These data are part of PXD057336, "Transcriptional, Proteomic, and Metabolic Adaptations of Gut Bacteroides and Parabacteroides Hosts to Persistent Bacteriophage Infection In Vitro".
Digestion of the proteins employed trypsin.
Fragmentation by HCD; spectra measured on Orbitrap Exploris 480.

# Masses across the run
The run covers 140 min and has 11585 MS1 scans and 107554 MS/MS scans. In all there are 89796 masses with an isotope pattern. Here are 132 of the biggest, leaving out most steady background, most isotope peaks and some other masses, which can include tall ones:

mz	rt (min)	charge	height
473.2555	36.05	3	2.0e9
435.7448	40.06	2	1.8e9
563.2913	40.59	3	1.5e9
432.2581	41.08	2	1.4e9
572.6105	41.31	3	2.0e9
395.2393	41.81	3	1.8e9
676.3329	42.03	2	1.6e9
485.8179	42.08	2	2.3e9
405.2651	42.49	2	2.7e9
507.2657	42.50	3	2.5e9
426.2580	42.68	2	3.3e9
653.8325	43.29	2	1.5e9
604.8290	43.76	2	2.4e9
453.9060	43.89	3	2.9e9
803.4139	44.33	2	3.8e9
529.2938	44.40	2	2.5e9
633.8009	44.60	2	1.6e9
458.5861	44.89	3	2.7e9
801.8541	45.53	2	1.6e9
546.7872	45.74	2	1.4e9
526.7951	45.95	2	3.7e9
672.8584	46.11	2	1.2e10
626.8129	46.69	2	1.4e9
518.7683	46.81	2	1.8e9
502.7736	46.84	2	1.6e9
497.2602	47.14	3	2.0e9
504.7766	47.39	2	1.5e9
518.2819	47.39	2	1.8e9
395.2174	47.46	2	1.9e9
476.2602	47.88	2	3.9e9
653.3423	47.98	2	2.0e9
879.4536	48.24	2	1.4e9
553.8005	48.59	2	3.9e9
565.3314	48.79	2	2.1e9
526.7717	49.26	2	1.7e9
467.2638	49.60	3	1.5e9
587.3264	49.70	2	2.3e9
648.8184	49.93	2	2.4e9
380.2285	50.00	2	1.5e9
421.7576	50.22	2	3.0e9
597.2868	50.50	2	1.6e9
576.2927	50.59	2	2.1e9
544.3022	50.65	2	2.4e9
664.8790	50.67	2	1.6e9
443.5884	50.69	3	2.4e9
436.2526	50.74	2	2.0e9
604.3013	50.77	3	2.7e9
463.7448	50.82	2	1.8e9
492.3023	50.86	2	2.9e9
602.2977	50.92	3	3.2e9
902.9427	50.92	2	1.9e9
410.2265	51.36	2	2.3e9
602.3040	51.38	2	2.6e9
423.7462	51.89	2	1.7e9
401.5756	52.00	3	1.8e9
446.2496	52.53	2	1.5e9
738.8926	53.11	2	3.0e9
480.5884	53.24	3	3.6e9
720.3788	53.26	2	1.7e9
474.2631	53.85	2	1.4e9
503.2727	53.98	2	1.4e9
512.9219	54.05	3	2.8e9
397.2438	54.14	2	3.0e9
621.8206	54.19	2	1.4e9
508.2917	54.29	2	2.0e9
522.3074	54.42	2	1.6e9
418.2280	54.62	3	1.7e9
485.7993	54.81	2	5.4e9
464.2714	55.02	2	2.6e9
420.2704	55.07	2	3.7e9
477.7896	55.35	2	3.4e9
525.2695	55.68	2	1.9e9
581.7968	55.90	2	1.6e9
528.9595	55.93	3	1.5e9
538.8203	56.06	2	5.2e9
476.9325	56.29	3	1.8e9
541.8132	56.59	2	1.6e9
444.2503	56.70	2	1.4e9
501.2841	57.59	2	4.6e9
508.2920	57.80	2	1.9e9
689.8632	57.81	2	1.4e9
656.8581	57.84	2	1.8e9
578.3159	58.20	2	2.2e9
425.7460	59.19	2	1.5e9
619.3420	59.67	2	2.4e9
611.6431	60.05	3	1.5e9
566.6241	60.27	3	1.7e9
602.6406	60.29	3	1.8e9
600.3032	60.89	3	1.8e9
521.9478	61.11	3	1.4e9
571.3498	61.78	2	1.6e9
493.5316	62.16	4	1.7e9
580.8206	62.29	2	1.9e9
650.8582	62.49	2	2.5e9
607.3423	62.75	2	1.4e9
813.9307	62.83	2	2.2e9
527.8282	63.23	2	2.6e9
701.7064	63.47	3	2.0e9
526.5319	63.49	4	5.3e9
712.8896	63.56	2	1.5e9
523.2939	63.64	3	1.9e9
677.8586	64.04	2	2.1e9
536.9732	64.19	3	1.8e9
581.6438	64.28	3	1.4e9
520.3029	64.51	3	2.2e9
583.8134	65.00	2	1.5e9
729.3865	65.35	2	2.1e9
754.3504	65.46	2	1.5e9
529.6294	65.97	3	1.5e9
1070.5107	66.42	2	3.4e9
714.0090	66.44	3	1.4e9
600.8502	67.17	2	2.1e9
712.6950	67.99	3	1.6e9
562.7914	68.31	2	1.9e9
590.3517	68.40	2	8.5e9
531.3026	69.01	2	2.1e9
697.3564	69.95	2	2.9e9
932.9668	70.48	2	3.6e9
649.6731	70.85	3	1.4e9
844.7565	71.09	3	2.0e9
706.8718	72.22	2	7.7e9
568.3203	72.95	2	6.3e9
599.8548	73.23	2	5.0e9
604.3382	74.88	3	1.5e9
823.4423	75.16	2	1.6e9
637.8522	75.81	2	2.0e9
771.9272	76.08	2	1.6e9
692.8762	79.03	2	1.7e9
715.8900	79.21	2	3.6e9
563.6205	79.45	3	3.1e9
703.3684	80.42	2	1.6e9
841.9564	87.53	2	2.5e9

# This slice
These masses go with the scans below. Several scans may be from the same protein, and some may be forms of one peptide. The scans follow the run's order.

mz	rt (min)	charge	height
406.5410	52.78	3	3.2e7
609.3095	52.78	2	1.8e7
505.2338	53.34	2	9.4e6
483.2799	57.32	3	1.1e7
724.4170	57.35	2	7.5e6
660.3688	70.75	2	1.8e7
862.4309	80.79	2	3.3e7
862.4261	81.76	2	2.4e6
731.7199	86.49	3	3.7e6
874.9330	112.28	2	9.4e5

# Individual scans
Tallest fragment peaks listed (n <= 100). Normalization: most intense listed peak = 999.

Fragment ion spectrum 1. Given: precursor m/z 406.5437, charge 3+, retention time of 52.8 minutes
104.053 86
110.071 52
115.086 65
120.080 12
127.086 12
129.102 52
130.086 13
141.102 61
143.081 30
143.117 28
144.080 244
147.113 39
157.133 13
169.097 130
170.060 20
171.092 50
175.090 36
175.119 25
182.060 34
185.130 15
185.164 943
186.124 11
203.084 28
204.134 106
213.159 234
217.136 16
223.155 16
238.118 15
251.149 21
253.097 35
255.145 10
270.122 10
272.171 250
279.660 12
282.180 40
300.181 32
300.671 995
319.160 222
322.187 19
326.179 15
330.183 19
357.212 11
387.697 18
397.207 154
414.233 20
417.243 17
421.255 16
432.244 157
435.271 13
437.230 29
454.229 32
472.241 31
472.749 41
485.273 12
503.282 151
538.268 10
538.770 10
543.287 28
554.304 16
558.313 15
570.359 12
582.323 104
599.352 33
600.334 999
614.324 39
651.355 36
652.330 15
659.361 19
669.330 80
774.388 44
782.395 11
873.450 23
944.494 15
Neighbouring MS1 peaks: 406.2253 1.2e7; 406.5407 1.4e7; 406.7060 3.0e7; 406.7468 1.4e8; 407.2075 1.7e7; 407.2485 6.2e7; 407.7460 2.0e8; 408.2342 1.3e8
Fragment assignments: 104.053 (imm. M); 110.071 (imm. H); 115.086 (a(2)); 120.080 (imm. F); 143.081 (b(2)); 175.119 (y(1)); 279.660 (y(4)++); 322.187 (y(2)); 330.183 (y(5)++); 387.697 (y(6)++); 421.255 (y(3)); 437.230 (y(7)++); 472.749 (y(8)++); 538.268 (y(9)++); 538.770 (y(9)++ 13C); 558.313 (y(4)); 659.361 (y(5)); 774.388 (y(6)); 873.450 (y(7)); 944.494 (y(8))
Top hit: AAMAVDTHVFR
Confidence in the match: fairly high, 90%
Source protein: Endonuclease III (nth, A0A3E4KSF8, Bacteroides intestinalis)

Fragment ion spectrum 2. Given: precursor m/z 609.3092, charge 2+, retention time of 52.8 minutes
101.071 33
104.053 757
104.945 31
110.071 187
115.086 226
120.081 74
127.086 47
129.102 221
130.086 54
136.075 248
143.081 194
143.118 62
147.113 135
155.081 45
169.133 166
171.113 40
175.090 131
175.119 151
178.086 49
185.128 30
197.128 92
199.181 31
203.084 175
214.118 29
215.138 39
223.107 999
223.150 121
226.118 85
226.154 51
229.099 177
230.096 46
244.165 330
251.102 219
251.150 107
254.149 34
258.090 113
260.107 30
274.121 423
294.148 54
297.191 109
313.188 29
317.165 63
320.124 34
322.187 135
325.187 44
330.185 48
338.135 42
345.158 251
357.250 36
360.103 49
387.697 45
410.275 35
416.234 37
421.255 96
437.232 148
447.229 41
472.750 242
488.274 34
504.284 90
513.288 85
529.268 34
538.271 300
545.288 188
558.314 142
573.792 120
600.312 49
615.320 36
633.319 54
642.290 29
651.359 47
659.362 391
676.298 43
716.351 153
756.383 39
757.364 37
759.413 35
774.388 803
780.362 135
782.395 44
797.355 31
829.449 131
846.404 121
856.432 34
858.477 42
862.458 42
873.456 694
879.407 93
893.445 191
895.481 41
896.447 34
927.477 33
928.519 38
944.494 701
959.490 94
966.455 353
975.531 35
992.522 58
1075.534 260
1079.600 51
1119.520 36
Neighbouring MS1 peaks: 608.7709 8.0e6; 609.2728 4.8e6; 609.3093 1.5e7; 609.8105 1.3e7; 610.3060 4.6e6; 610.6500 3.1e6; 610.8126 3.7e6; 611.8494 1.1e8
The same neutral mass as scan 1, in a different charge state and at about the same time. Shared peaks include that scan's y(5)++, y(6), y(6)++, y(7), y(7)++, y(8), y(8)++ and y(9)++.
Fragment assignments: 104.053 (imm. M); 110.071 (imm. H); 115.086 (a(2)); 120.081 (imm. F); 143.081 (b(2)); 143.118 (AV-CO internal); 171.113 (AV internal); 175.090 (AM-CO internal); 175.119 (y(1)); 203.084 (AM internal); 274.121 (b(3)); 317.165 (a(4)); 322.187 (y(2)); 330.185 (y(5)++); 345.158 (b(4)); 387.697 (y(6)++); 421.255 (y(3)); 437.232 (y(7)++); 472.750 (y(8)++); 529.268 (y(9)-H2O++); 538.271 (y(9)++); 558.314 (y(4)); 573.792 (y(10)++); 642.290 (b(7)-H2O); 659.362 (y(5)); 756.383 (y(6)-H2O); 757.364 (y(6)-NH3); 774.388 (y(6)); 797.355 (b(8)); 856.432 (y(7)-NH3); 873.456 (y(7)); 944.494 (y(8)); 1075.534 (y(9))
Top hit: AAMAVDTHVFR
Confidence in the match: high, 99%
Source protein: Endonuclease III (nth, A0A3E4KSF8, Bacteroides intestinalis)
Probable co-eluting peptide: AGPVLM[+15.9949]EPIM[+15.9949]K (2+, m/z 609.32): 147.113 (y(1)); 226.118 (b(3)); 294.148 (y(2)); 325.187 (b(4)); 504.284 (y(4)); 780.362 (y(6)); 893.445 (y(7))

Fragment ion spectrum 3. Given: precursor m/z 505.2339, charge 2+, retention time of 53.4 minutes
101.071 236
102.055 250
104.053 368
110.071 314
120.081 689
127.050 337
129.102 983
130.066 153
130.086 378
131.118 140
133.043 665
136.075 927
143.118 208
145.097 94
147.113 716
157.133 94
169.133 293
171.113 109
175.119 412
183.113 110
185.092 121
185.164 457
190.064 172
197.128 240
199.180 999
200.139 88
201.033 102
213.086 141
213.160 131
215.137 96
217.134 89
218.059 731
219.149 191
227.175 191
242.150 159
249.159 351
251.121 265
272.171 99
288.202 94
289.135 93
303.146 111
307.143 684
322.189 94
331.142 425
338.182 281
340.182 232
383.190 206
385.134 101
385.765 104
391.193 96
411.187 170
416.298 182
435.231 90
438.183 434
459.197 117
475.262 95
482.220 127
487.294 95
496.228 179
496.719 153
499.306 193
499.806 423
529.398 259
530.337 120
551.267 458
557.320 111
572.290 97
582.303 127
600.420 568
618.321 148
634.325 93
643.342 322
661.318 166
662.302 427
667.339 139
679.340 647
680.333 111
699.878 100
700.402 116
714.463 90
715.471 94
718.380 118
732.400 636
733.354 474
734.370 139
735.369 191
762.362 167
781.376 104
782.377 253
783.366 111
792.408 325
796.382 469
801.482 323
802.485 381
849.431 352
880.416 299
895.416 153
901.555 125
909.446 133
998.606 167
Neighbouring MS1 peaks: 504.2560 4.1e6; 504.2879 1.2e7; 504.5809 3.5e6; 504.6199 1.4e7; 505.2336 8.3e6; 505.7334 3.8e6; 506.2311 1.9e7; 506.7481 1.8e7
Fragment assignments: 101.071 (imm. Q); 104.053 (imm. M); 129.102 (y(1)-H2O); 130.086 (y(1)-NH3); 133.043 (a(1)); 147.113 (y(1)); 190.064 (a(2)); 218.059 (b(2)); 289.135 (y(2)-H2O); 303.146 (a(3)); 307.143 (y(2)); 331.142 (b(3)); 438.183 (y(3)); 459.197 (b(4)); 496.228 (precursor-H2O++); 496.719 (precursor-NH3++); 551.267 (y(4)); 572.290 (b(5)); 662.302 (y(5)-NH3); 792.408 (y(6)); 849.431 (y(7))
Top hit: C[+57.0215]GLQLMC[+57.0215]K
Confidence in the match: high, 99%
Source protein: Endonuclease III (nth, A0A3E4KSF8, Bacteroides intestinalis)

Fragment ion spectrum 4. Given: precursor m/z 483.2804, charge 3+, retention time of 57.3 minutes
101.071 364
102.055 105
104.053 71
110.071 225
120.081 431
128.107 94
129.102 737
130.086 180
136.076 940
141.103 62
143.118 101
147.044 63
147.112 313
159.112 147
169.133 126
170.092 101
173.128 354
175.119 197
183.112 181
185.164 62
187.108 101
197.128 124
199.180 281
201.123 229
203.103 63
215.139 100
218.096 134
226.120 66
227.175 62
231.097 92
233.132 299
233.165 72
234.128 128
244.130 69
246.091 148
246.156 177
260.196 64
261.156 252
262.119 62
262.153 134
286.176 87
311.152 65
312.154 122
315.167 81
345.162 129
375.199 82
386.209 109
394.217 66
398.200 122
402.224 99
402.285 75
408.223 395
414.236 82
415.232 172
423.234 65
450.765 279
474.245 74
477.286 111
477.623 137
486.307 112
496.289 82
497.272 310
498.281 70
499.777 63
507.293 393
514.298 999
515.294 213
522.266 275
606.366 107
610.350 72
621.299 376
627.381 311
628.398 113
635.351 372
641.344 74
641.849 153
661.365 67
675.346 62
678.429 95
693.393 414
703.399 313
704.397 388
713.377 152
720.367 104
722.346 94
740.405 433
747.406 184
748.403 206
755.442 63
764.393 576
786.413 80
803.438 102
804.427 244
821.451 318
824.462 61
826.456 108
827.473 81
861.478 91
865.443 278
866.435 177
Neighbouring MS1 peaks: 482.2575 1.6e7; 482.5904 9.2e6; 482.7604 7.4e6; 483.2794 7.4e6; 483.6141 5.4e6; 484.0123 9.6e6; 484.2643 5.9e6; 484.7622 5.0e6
Fragment assignments: 101.071 (imm. Q); 120.081 (imm. F); 129.102 (y(1)-H2O); 130.086 (y(1)-NH3); 147.112 (y(1)); 244.130 (y(2)-NH3); 261.156 (y(2)); 286.176 (SVV internal); 315.167 (QSV internal); 398.200 (b(4)-NH3); 402.224 (y(7)-H2O++); 408.223 (y(3)); 414.236 (QSVV internal); 415.232 (b(4)); 496.289 (b(5)-H2O); 497.272 (b(5)-NH3); 507.293 (y(4)); 514.298 (b(5)); 606.366 (y(5)); 610.350 (b(6)-NH3); 627.381 (b(6)); 693.393 (y(6)); 755.442 (b(7)); 803.438 (y(7)-H2O); 804.427 (y(7)-NH3); 821.451 (y(7)); 824.462 (b(8)-H2O)
Top hit: KTANVIQSVVFNK
Confidence in the match: high, 99%
Source protein: Endonuclease III (nth, A0A3E4KSF8, Bacteroides intestinalis)
Probable co-eluting peptide: VTELFEAR (2+, m/z 482.76): 175.119 (y(1)); 201.123 (b(2)); 246.156 (y(2)); 375.199 (y(3)); 522.266 (y(4)); 635.351 (y(5)); 764.393 (y(6)); 865.443 (y(7))

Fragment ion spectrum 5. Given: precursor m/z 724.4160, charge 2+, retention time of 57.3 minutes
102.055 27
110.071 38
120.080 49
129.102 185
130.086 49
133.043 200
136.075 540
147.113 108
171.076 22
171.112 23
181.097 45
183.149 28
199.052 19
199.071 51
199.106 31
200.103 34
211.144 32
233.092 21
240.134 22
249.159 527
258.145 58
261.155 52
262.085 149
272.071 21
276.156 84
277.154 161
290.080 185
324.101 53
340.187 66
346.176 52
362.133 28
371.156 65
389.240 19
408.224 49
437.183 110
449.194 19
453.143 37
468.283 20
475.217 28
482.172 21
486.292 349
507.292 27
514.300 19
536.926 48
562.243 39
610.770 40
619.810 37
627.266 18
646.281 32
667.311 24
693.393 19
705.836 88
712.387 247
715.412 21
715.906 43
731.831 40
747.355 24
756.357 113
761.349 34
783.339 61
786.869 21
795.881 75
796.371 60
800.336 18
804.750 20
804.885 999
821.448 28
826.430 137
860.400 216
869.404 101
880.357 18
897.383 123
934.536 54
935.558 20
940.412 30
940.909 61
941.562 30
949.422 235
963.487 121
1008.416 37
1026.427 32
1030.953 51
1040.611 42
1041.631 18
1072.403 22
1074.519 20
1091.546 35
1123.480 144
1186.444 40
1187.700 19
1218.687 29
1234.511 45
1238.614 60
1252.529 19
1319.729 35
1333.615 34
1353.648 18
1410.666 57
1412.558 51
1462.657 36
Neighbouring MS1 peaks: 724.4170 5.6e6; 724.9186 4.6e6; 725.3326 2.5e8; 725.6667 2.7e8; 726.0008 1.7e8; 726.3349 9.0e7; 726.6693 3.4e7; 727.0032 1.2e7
Same neutral mass as scan 4, at another charge and at about the same time. Recurring here: scan 4's b(5), y(1), y(2), y(3), y(4), y(6) and y(7).
Fragment assignments: 120.080 (imm. F); 129.102 (y(1)-H2O); 130.086 (y(1)-NH3); 147.113 (y(1)); 261.155 (y(2)); 408.224 (y(3)); 507.292 (y(4)); 514.300 (b(5)); 693.393 (y(6)); 715.412 (precursor-H2O++); 715.906 (precursor-NH3++); 821.448 (y(7)); 934.536 (y(8)); 1040.611 (b(10)); 1218.687 (y(11)); 1319.729 (y(12))
Top hit: KTANVIQSVVFNK
Confidence in the match: fairly high, 90%
Source protein: Endonuclease III (nth, A0A3E4KSF8, Bacteroides intestinalis)
Probable co-eluting peptide: LYC[+57.0215]EPTGDFQHNPEPLEK (3+, m/z 725.33): 276.156 (y(2)); 277.154 (b(2)); 389.240 (y(3)); 437.183 (b(3)); 486.292 (y(4)); 712.387 (y(6)); 826.430 (y(7)); 963.487 (y(8)); 1091.546 (y(9)); 1238.614 (y(10)); 1353.648 (y(11)); 1410.666 (y(12))

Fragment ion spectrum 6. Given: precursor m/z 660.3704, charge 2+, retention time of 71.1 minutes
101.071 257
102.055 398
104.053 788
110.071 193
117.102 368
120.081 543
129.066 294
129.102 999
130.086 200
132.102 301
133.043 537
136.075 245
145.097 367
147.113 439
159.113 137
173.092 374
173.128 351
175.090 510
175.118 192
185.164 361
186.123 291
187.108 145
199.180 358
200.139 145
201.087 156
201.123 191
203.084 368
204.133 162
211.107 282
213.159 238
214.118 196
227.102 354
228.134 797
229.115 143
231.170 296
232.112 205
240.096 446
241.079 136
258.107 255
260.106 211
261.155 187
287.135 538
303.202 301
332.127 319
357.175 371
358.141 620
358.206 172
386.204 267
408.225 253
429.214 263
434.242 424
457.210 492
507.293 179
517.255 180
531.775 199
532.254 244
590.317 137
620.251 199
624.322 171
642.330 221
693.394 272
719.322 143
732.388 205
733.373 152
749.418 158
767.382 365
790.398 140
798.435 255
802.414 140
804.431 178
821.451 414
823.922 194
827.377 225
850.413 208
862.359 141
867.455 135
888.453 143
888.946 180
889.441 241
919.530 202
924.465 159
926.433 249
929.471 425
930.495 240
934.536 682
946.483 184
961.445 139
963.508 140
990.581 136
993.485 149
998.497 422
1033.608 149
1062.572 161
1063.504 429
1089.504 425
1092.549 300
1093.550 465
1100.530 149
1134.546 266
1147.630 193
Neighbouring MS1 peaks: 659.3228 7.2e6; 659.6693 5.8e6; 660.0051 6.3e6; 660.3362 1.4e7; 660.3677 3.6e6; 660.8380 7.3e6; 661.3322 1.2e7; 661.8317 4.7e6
Compared with scan 5, this peptide measures about 128.09 Da lighter. Shared peaks include that scan's y(1), y(2), y(3), y(4), y(6), y(7) and y(8). Moved by the same mass: scan 5's b(5) to 386.204 (b(4) here).
Fragment assignments: 101.071 (imm. Q); 120.081 (imm. F); 129.102 (y(1)-H2O); 130.086 (y(1)-NH3); 145.097 (a(2)); 147.113 (y(1)); 173.092 (b(2)); 261.155 (y(2)); 287.135 (b(3)); 358.206 (a(4)); 386.204 (b(4)); 408.225 (y(3)); 507.293 (y(4)); 693.394 (y(6)); 804.431 (y(7)-NH3); 821.451 (y(7)); 934.536 (y(8)); 1033.608 (y(9))
Top hit: TANVIQSVVFNK
Confidence in the match: high, 99%
Source protein: Endonuclease III (nth, A0A3E4KSF8, Bacteroides intestinalis)
Probable co-eluting peptide: VQELKEAMC[+57.0215]VI (2+, m/z 660.34): 132.102 (y(1)); 228.134 (b(2)); 231.170 (y(2)); 357.175 (b(3)); 798.435 (b(7)); 850.413 (y(7)); 929.471 (b(8)); 1089.504 (b(9)); 1092.549 (y(9))

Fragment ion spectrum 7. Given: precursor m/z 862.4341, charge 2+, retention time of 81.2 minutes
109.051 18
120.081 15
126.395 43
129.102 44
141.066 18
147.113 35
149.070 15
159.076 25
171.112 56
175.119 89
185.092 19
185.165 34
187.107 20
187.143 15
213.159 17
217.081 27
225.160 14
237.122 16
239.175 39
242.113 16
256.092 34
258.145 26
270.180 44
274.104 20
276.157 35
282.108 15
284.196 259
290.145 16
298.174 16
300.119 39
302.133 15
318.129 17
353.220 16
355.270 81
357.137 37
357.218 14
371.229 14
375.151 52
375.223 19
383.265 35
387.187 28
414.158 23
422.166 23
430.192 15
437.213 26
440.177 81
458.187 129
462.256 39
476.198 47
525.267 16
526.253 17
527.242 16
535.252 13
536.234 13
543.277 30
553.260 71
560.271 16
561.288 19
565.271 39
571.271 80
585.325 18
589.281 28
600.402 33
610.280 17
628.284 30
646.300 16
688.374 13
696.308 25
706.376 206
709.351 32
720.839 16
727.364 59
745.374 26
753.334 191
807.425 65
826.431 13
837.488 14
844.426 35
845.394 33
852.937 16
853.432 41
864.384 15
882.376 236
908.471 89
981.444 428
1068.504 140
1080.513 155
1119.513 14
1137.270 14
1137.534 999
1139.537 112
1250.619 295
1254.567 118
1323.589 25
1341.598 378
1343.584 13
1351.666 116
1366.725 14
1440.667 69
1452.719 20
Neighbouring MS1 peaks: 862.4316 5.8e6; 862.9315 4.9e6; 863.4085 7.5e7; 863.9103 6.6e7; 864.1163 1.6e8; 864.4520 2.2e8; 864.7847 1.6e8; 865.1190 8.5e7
Fragment assignments: 120.081 (imm. F); 129.102 (y(1)-H2O); 147.113 (y(1)); 171.112 (b(2)); 258.145 (y(2)-H2O); 270.180 (GLV internal); 276.157 (y(2)); 284.196 (b(3)); 302.133 (VSD internal); 355.270 (a(4)); 375.223 (y(3)); 383.265 (b(4)); 462.256 (y(4)); 560.271 (PFSVE internal); 585.325 (b(6)); 706.376 (y(6)); 720.839 (y(13)++); 807.425 (y(7)); 853.432 (precursor-H2O++); 908.471 (y(8)); 1068.504 (y(9)); 1139.537 (y(10)); 1254.567 (y(11)); 1323.589 (y(12)-H2O); 1341.598 (y(12)); 1440.667 (y(13))
Top hit: LGLVSDAC[+57.0215]TTPFSVEK
Confidence in the match: high, 99%
Source protein: Endonuclease III (nth, A0A3E4KSF8, Bacteroides intestinalis)
Probable co-eluting peptide: GTDTTIGVVEGMQFDR (2+, m/z 863.41): 159.076 (b(2)); 175.119 (y(1)); 274.104 (b(3)); 290.145 (y(2)); 375.151 (b(4)); 437.213 (y(3)); 476.198 (b(5)); 565.271 (y(4)); 589.281 (b(6)); 646.300 (b(7)); 696.308 (y(5)); 745.374 (b(8)); 753.334 (y(6)); 882.376 (y(7)); 981.444 (y(8)); 1080.513 (y(9)); 1137.534 (y(10)); 1250.619 (y(11)); 1351.666 (y(12)); 1452.719 (y(13))

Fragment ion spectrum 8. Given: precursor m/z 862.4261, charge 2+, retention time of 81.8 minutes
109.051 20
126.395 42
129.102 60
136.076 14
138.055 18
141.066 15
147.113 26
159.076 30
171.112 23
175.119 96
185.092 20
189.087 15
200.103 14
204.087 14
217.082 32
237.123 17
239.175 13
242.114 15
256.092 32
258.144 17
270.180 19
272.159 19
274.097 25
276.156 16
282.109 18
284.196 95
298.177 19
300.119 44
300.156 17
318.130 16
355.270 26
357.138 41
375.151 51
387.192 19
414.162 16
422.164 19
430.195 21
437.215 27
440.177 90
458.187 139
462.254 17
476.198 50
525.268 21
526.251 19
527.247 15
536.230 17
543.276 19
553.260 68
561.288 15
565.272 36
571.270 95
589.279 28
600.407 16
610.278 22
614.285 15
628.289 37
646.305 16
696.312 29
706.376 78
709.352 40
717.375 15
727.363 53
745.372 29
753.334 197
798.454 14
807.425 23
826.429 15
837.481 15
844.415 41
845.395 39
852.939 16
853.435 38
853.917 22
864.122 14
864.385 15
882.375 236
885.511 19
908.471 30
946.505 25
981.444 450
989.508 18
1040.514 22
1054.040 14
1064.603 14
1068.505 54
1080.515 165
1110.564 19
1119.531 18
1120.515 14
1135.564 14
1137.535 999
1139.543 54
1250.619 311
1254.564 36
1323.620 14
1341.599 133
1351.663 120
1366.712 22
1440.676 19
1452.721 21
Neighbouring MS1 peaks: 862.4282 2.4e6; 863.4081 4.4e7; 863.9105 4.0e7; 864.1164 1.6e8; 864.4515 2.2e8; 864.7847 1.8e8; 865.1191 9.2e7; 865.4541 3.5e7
The same precursor as scan 7. The peaks in common include that scan's y(6), y(7), y(8), y(9), y(10), y(11), y(12) and y(13).
Fragment assignments: 129.102 (y(1)-H2O); 147.113 (y(1)); 171.112 (b(2)); 258.144 (y(2)-H2O); 276.156 (y(2)); 284.196 (b(3)); 462.254 (y(4)); 706.376 (y(6)); 807.425 (y(7)); 853.435 (precursor-H2O++); 853.917 (precursor-NH3++); 908.471 (y(8)); 1068.505 (y(9)); 1139.543 (y(10)); 1254.564 (y(11)); 1341.599 (y(12)); 1440.676 (y(13))
Top hit: LGLVSDAC[+57.0215]TTPFSVEK
Confidence in the match: fairly high, 90%
Source protein: Endonuclease III (nth, A0A3E4KSF8, Bacteroides intestinalis)
Probable co-eluting peptide: GTDTTIGVVEGMQFDR (2+, m/z 863.41): 159.076 (b(2)); 175.119 (y(1)); 375.151 (b(4)); 437.215 (y(3)); 476.198 (b(5)); 565.272 (y(4)); 589.279 (b(6)); 646.305 (b(7)); 696.312 (y(5)); 745.372 (b(8)); 753.334 (y(6)); 882.375 (y(7)); 981.444 (y(8)); 1080.515 (y(9)); 1137.535 (y(10)); 1250.619 (y(11)); 1351.663 (y(12)); 1452.721 (y(13))

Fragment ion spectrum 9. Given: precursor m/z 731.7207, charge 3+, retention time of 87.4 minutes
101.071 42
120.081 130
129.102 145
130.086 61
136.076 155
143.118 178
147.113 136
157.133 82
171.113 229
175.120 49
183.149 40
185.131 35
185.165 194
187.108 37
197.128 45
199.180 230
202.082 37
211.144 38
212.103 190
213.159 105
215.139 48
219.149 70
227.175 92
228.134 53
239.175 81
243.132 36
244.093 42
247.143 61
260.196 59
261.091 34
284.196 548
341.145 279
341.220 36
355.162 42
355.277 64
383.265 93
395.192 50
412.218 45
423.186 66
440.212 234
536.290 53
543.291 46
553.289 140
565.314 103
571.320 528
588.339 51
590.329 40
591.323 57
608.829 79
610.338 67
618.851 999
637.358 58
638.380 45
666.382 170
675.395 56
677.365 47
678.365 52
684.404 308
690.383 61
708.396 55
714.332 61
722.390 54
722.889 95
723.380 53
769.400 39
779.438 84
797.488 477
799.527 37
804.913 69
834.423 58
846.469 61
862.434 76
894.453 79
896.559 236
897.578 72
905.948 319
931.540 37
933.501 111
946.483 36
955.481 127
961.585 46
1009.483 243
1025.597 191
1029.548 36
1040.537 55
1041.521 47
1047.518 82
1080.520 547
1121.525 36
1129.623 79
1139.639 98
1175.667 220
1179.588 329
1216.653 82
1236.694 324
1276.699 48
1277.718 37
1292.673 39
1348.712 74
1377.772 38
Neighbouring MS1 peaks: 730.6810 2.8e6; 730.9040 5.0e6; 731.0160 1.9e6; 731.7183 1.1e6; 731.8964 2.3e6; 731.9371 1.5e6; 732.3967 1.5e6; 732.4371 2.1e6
Relative to scan 7, this peptide measures about 469.29 Da heavier. Shared peaks include that scan's b(2), b(3), b(4) and y(1). Shifted by that mass, divided by the ion's charge: scan 7's y(4) to 931.540 (y(8) here), y(6) to 1175.667 (y(10) here), y(8) to 1377.772 (y(12) here), y(13)++ to 955.481 (y(17)++ here).
Fragment assignments: 120.081 (imm. F); 129.102 (y(1)-H2O); 130.086 (y(1)-NH3); 143.118 (a(2)); 147.113 (y(1)); 171.113 (b(2)); 284.196 (b(3)); 383.265 (b(4)); 588.339 (y(10)++); 769.400 (y(13)++); 804.913 (y(14)++); 862.434 (y(15)++); 905.948 (y(16)++); 931.540 (y(8)); 946.483 (y(17)-H2O++); 955.481 (y(17)++); 1040.537 (y(19)++); 1175.667 (y(10)); 1377.772 (y(12))
Top hit: LGLVSDAC[+57.0215]TTPFSVEKELVK
Confidence in the match: high, 99%
Source protein: Endonuclease III (nth, A0A3E4KSF8, Bacteroides intestinalis)
Probable co-eluting peptide: IIPNEVLLPEVAR (2+, m/z 731.93): 175.120 (y(1)); 227.175 (b(2)); 571.320 (y(5)); 666.382 (b(6)); 684.404 (y(6)); 797.488 (y(7)); 896.559 (y(8)); 1025.597 (y(9)); 1139.639 (y(10)); 1236.694 (y(11))

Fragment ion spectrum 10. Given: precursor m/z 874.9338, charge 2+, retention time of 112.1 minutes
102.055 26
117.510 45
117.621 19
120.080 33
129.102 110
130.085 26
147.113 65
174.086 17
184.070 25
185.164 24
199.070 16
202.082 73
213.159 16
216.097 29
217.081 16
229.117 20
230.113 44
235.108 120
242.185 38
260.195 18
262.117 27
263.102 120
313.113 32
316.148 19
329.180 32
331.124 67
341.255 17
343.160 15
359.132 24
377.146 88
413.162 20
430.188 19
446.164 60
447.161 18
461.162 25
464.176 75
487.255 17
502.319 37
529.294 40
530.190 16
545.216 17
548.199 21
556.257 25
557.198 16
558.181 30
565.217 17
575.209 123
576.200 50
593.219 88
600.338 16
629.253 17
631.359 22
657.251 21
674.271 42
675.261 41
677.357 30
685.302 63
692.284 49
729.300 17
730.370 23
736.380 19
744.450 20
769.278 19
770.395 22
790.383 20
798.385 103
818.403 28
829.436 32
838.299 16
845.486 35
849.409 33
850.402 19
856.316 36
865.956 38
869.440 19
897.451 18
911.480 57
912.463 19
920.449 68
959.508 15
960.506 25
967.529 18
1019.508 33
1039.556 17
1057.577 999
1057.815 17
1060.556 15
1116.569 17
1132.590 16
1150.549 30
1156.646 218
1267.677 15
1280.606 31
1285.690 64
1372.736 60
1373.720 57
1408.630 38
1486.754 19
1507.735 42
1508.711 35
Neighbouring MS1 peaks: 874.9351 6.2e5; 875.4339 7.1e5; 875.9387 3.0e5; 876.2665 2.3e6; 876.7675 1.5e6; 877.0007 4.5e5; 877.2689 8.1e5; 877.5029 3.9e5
Fragment assignments: 102.055 (imm. E); 120.080 (imm. F); 129.102 (y(1)-H2O); 130.085 (y(1)-NH3); 147.113 (y(1)); 174.086 (NS-CO internal); 184.070 (NS-H2O internal); 199.070 (SE-H2O internal); 202.082 (NS internal); 217.081 (SE internal); 229.117 (EV internal); 235.108 (a(2)); 242.185 (y(2)-H2O); 260.195 (y(2)); 262.117 (FN internal); 263.102 (b(2)); 313.113 (NSE-H2O internal); 316.148 (SEV internal); 331.124 (NSE internal); 359.132 (b(3)-H2O); 377.146 (b(3)); 446.164 (b(4)-H2O); 464.176 (b(4)); 502.319 (y(4)); 529.294 (y(9)++); 556.257 (PDTLE internal); 575.209 (b(5)-H2O); 576.200 (b(5)-NH3); 593.219 (b(5)); 631.359 (y(5)); 674.271 (b(6)-H2O); 675.261 (b(6)-NH3); 685.302 (PDTLEE internal); 692.284 (b(6)); 744.450 (y(6)); 845.486 (y(7)); 1039.556 (y(9)-H2O); 1057.577 (y(9)); 1156.646 (y(10)); 1267.677 (y(11)-H2O); 1285.690 (y(11)); 1372.736 (y(12)); 1486.754 (y(13))
Top hit: DFNSEVPDTLEELIK
Confidence in the match: high, 99%
Source protein: Endonuclease III (nth, A0A3E4KSF8, Bacteroides intestinalis)

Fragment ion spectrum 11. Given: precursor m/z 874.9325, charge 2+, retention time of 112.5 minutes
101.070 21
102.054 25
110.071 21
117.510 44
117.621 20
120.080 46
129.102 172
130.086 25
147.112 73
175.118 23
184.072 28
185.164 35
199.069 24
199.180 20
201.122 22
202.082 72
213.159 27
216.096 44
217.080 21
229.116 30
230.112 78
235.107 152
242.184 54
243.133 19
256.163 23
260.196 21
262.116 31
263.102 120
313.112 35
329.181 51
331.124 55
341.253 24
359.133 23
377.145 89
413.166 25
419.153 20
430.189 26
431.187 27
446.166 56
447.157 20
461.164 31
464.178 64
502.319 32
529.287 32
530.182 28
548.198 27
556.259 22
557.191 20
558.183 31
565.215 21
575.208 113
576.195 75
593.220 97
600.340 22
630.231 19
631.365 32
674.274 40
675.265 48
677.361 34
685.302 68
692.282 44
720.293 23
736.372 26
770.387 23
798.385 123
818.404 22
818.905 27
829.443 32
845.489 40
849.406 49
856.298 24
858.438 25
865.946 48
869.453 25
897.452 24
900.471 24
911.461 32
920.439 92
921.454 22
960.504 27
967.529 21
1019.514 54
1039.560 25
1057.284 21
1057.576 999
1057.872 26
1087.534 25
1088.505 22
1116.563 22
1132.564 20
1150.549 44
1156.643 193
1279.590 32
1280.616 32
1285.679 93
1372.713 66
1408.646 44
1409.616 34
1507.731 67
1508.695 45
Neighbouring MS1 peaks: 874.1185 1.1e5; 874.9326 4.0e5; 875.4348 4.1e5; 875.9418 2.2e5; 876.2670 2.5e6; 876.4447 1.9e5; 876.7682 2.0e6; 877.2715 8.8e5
The same precursor as scan 10 and at about the same time. Recurring here: scan 10's y(4), y(5), y(7), y(9), y(9)++, y(10), y(11) and y(12).
Fragment assignments: 102.054 (imm. E); 120.080 (imm. F); 129.102 (y(1)-H2O); 130.086 (y(1)-NH3); 147.112 (y(1)); 184.072 (NS-H2O internal); 199.069 (SE-H2O internal); 201.122 (EV-CO internal); 202.082 (NS internal); 217.080 (SE internal); 229.116 (EV internal); 235.107 (a(2)); 243.133 (LE internal); 260.196 (y(2)); 262.116 (FN internal); 263.102 (b(2)); 313.112 (NSE-H2O internal); 331.124 (NSE internal); 359.133 (b(3)-H2O); 377.145 (b(3)); 430.189 (NSEV internal); 446.166 (b(4)-H2O); 447.157 (b(4)-NH3); 464.178 (b(4)); 502.319 (y(4)); 529.287 (y(9)++); 556.259 (PDTLE internal); 575.208 (b(5)-H2O); 576.195 (b(5)-NH3); 593.220 (b(5)); 631.365 (y(5)); 674.274 (b(6)-H2O); 675.265 (b(6)-NH3); 685.302 (PDTLEE internal); 692.282 (b(6)); 845.489 (y(7)); 1039.560 (y(9)-H2O); 1057.576 (y(9)); 1156.643 (y(10)); 1285.679 (y(11)); 1372.713 (y(12))
Top hit: DFNSEVPDTLEELIK
Confidence in the match: high, 99%
Source protein: Endonuclease III (nth, A0A3E4KSF8, Bacteroides intestinalis)
Probable co-eluting peptide: IKVEEMVAGDIGC[+57.0215]TVK (2+, m/z 874.95): 242.184 (b(2)); 341.253 (b(3)); 677.361 (y(6)); 829.443 (b(7)); 849.406 (y(8)); 1019.514 (y(10)); 1150.549 (y(11)); 1408.646 (y(13))

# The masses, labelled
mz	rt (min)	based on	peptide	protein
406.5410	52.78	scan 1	AAMAVDTHVFR	nth
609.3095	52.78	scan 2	AAMAVDTHVFR	nth
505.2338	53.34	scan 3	C[+57.0215]GLQLMC[+57.0215]K	nth
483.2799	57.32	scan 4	KTANVIQSVVFNK	nth
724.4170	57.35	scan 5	KTANVIQSVVFNK	nth
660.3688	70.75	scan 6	TANVIQSVVFNK	nth
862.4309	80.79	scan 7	LGLVSDAC[+57.0215]TTPFSVEK	nth
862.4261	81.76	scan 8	LGLVSDAC[+57.0215]TTPFSVEK	nth
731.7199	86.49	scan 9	LGLVSDAC[+57.0215]TTPFSVEKELVK	nth
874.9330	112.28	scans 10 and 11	DFNSEVPDTLEELIK	nth

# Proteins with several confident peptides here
- Scans 1, 2, 3, 4, 5, 6, 7, 8, 9, 10 and 11: 7 peptides of Endonuclease III (nth, A0A3E4KSF8, Bacteroides intestinalis). These scans cover residues 100-114, 121-144, 149-168 and 200-207 of its 224 residues.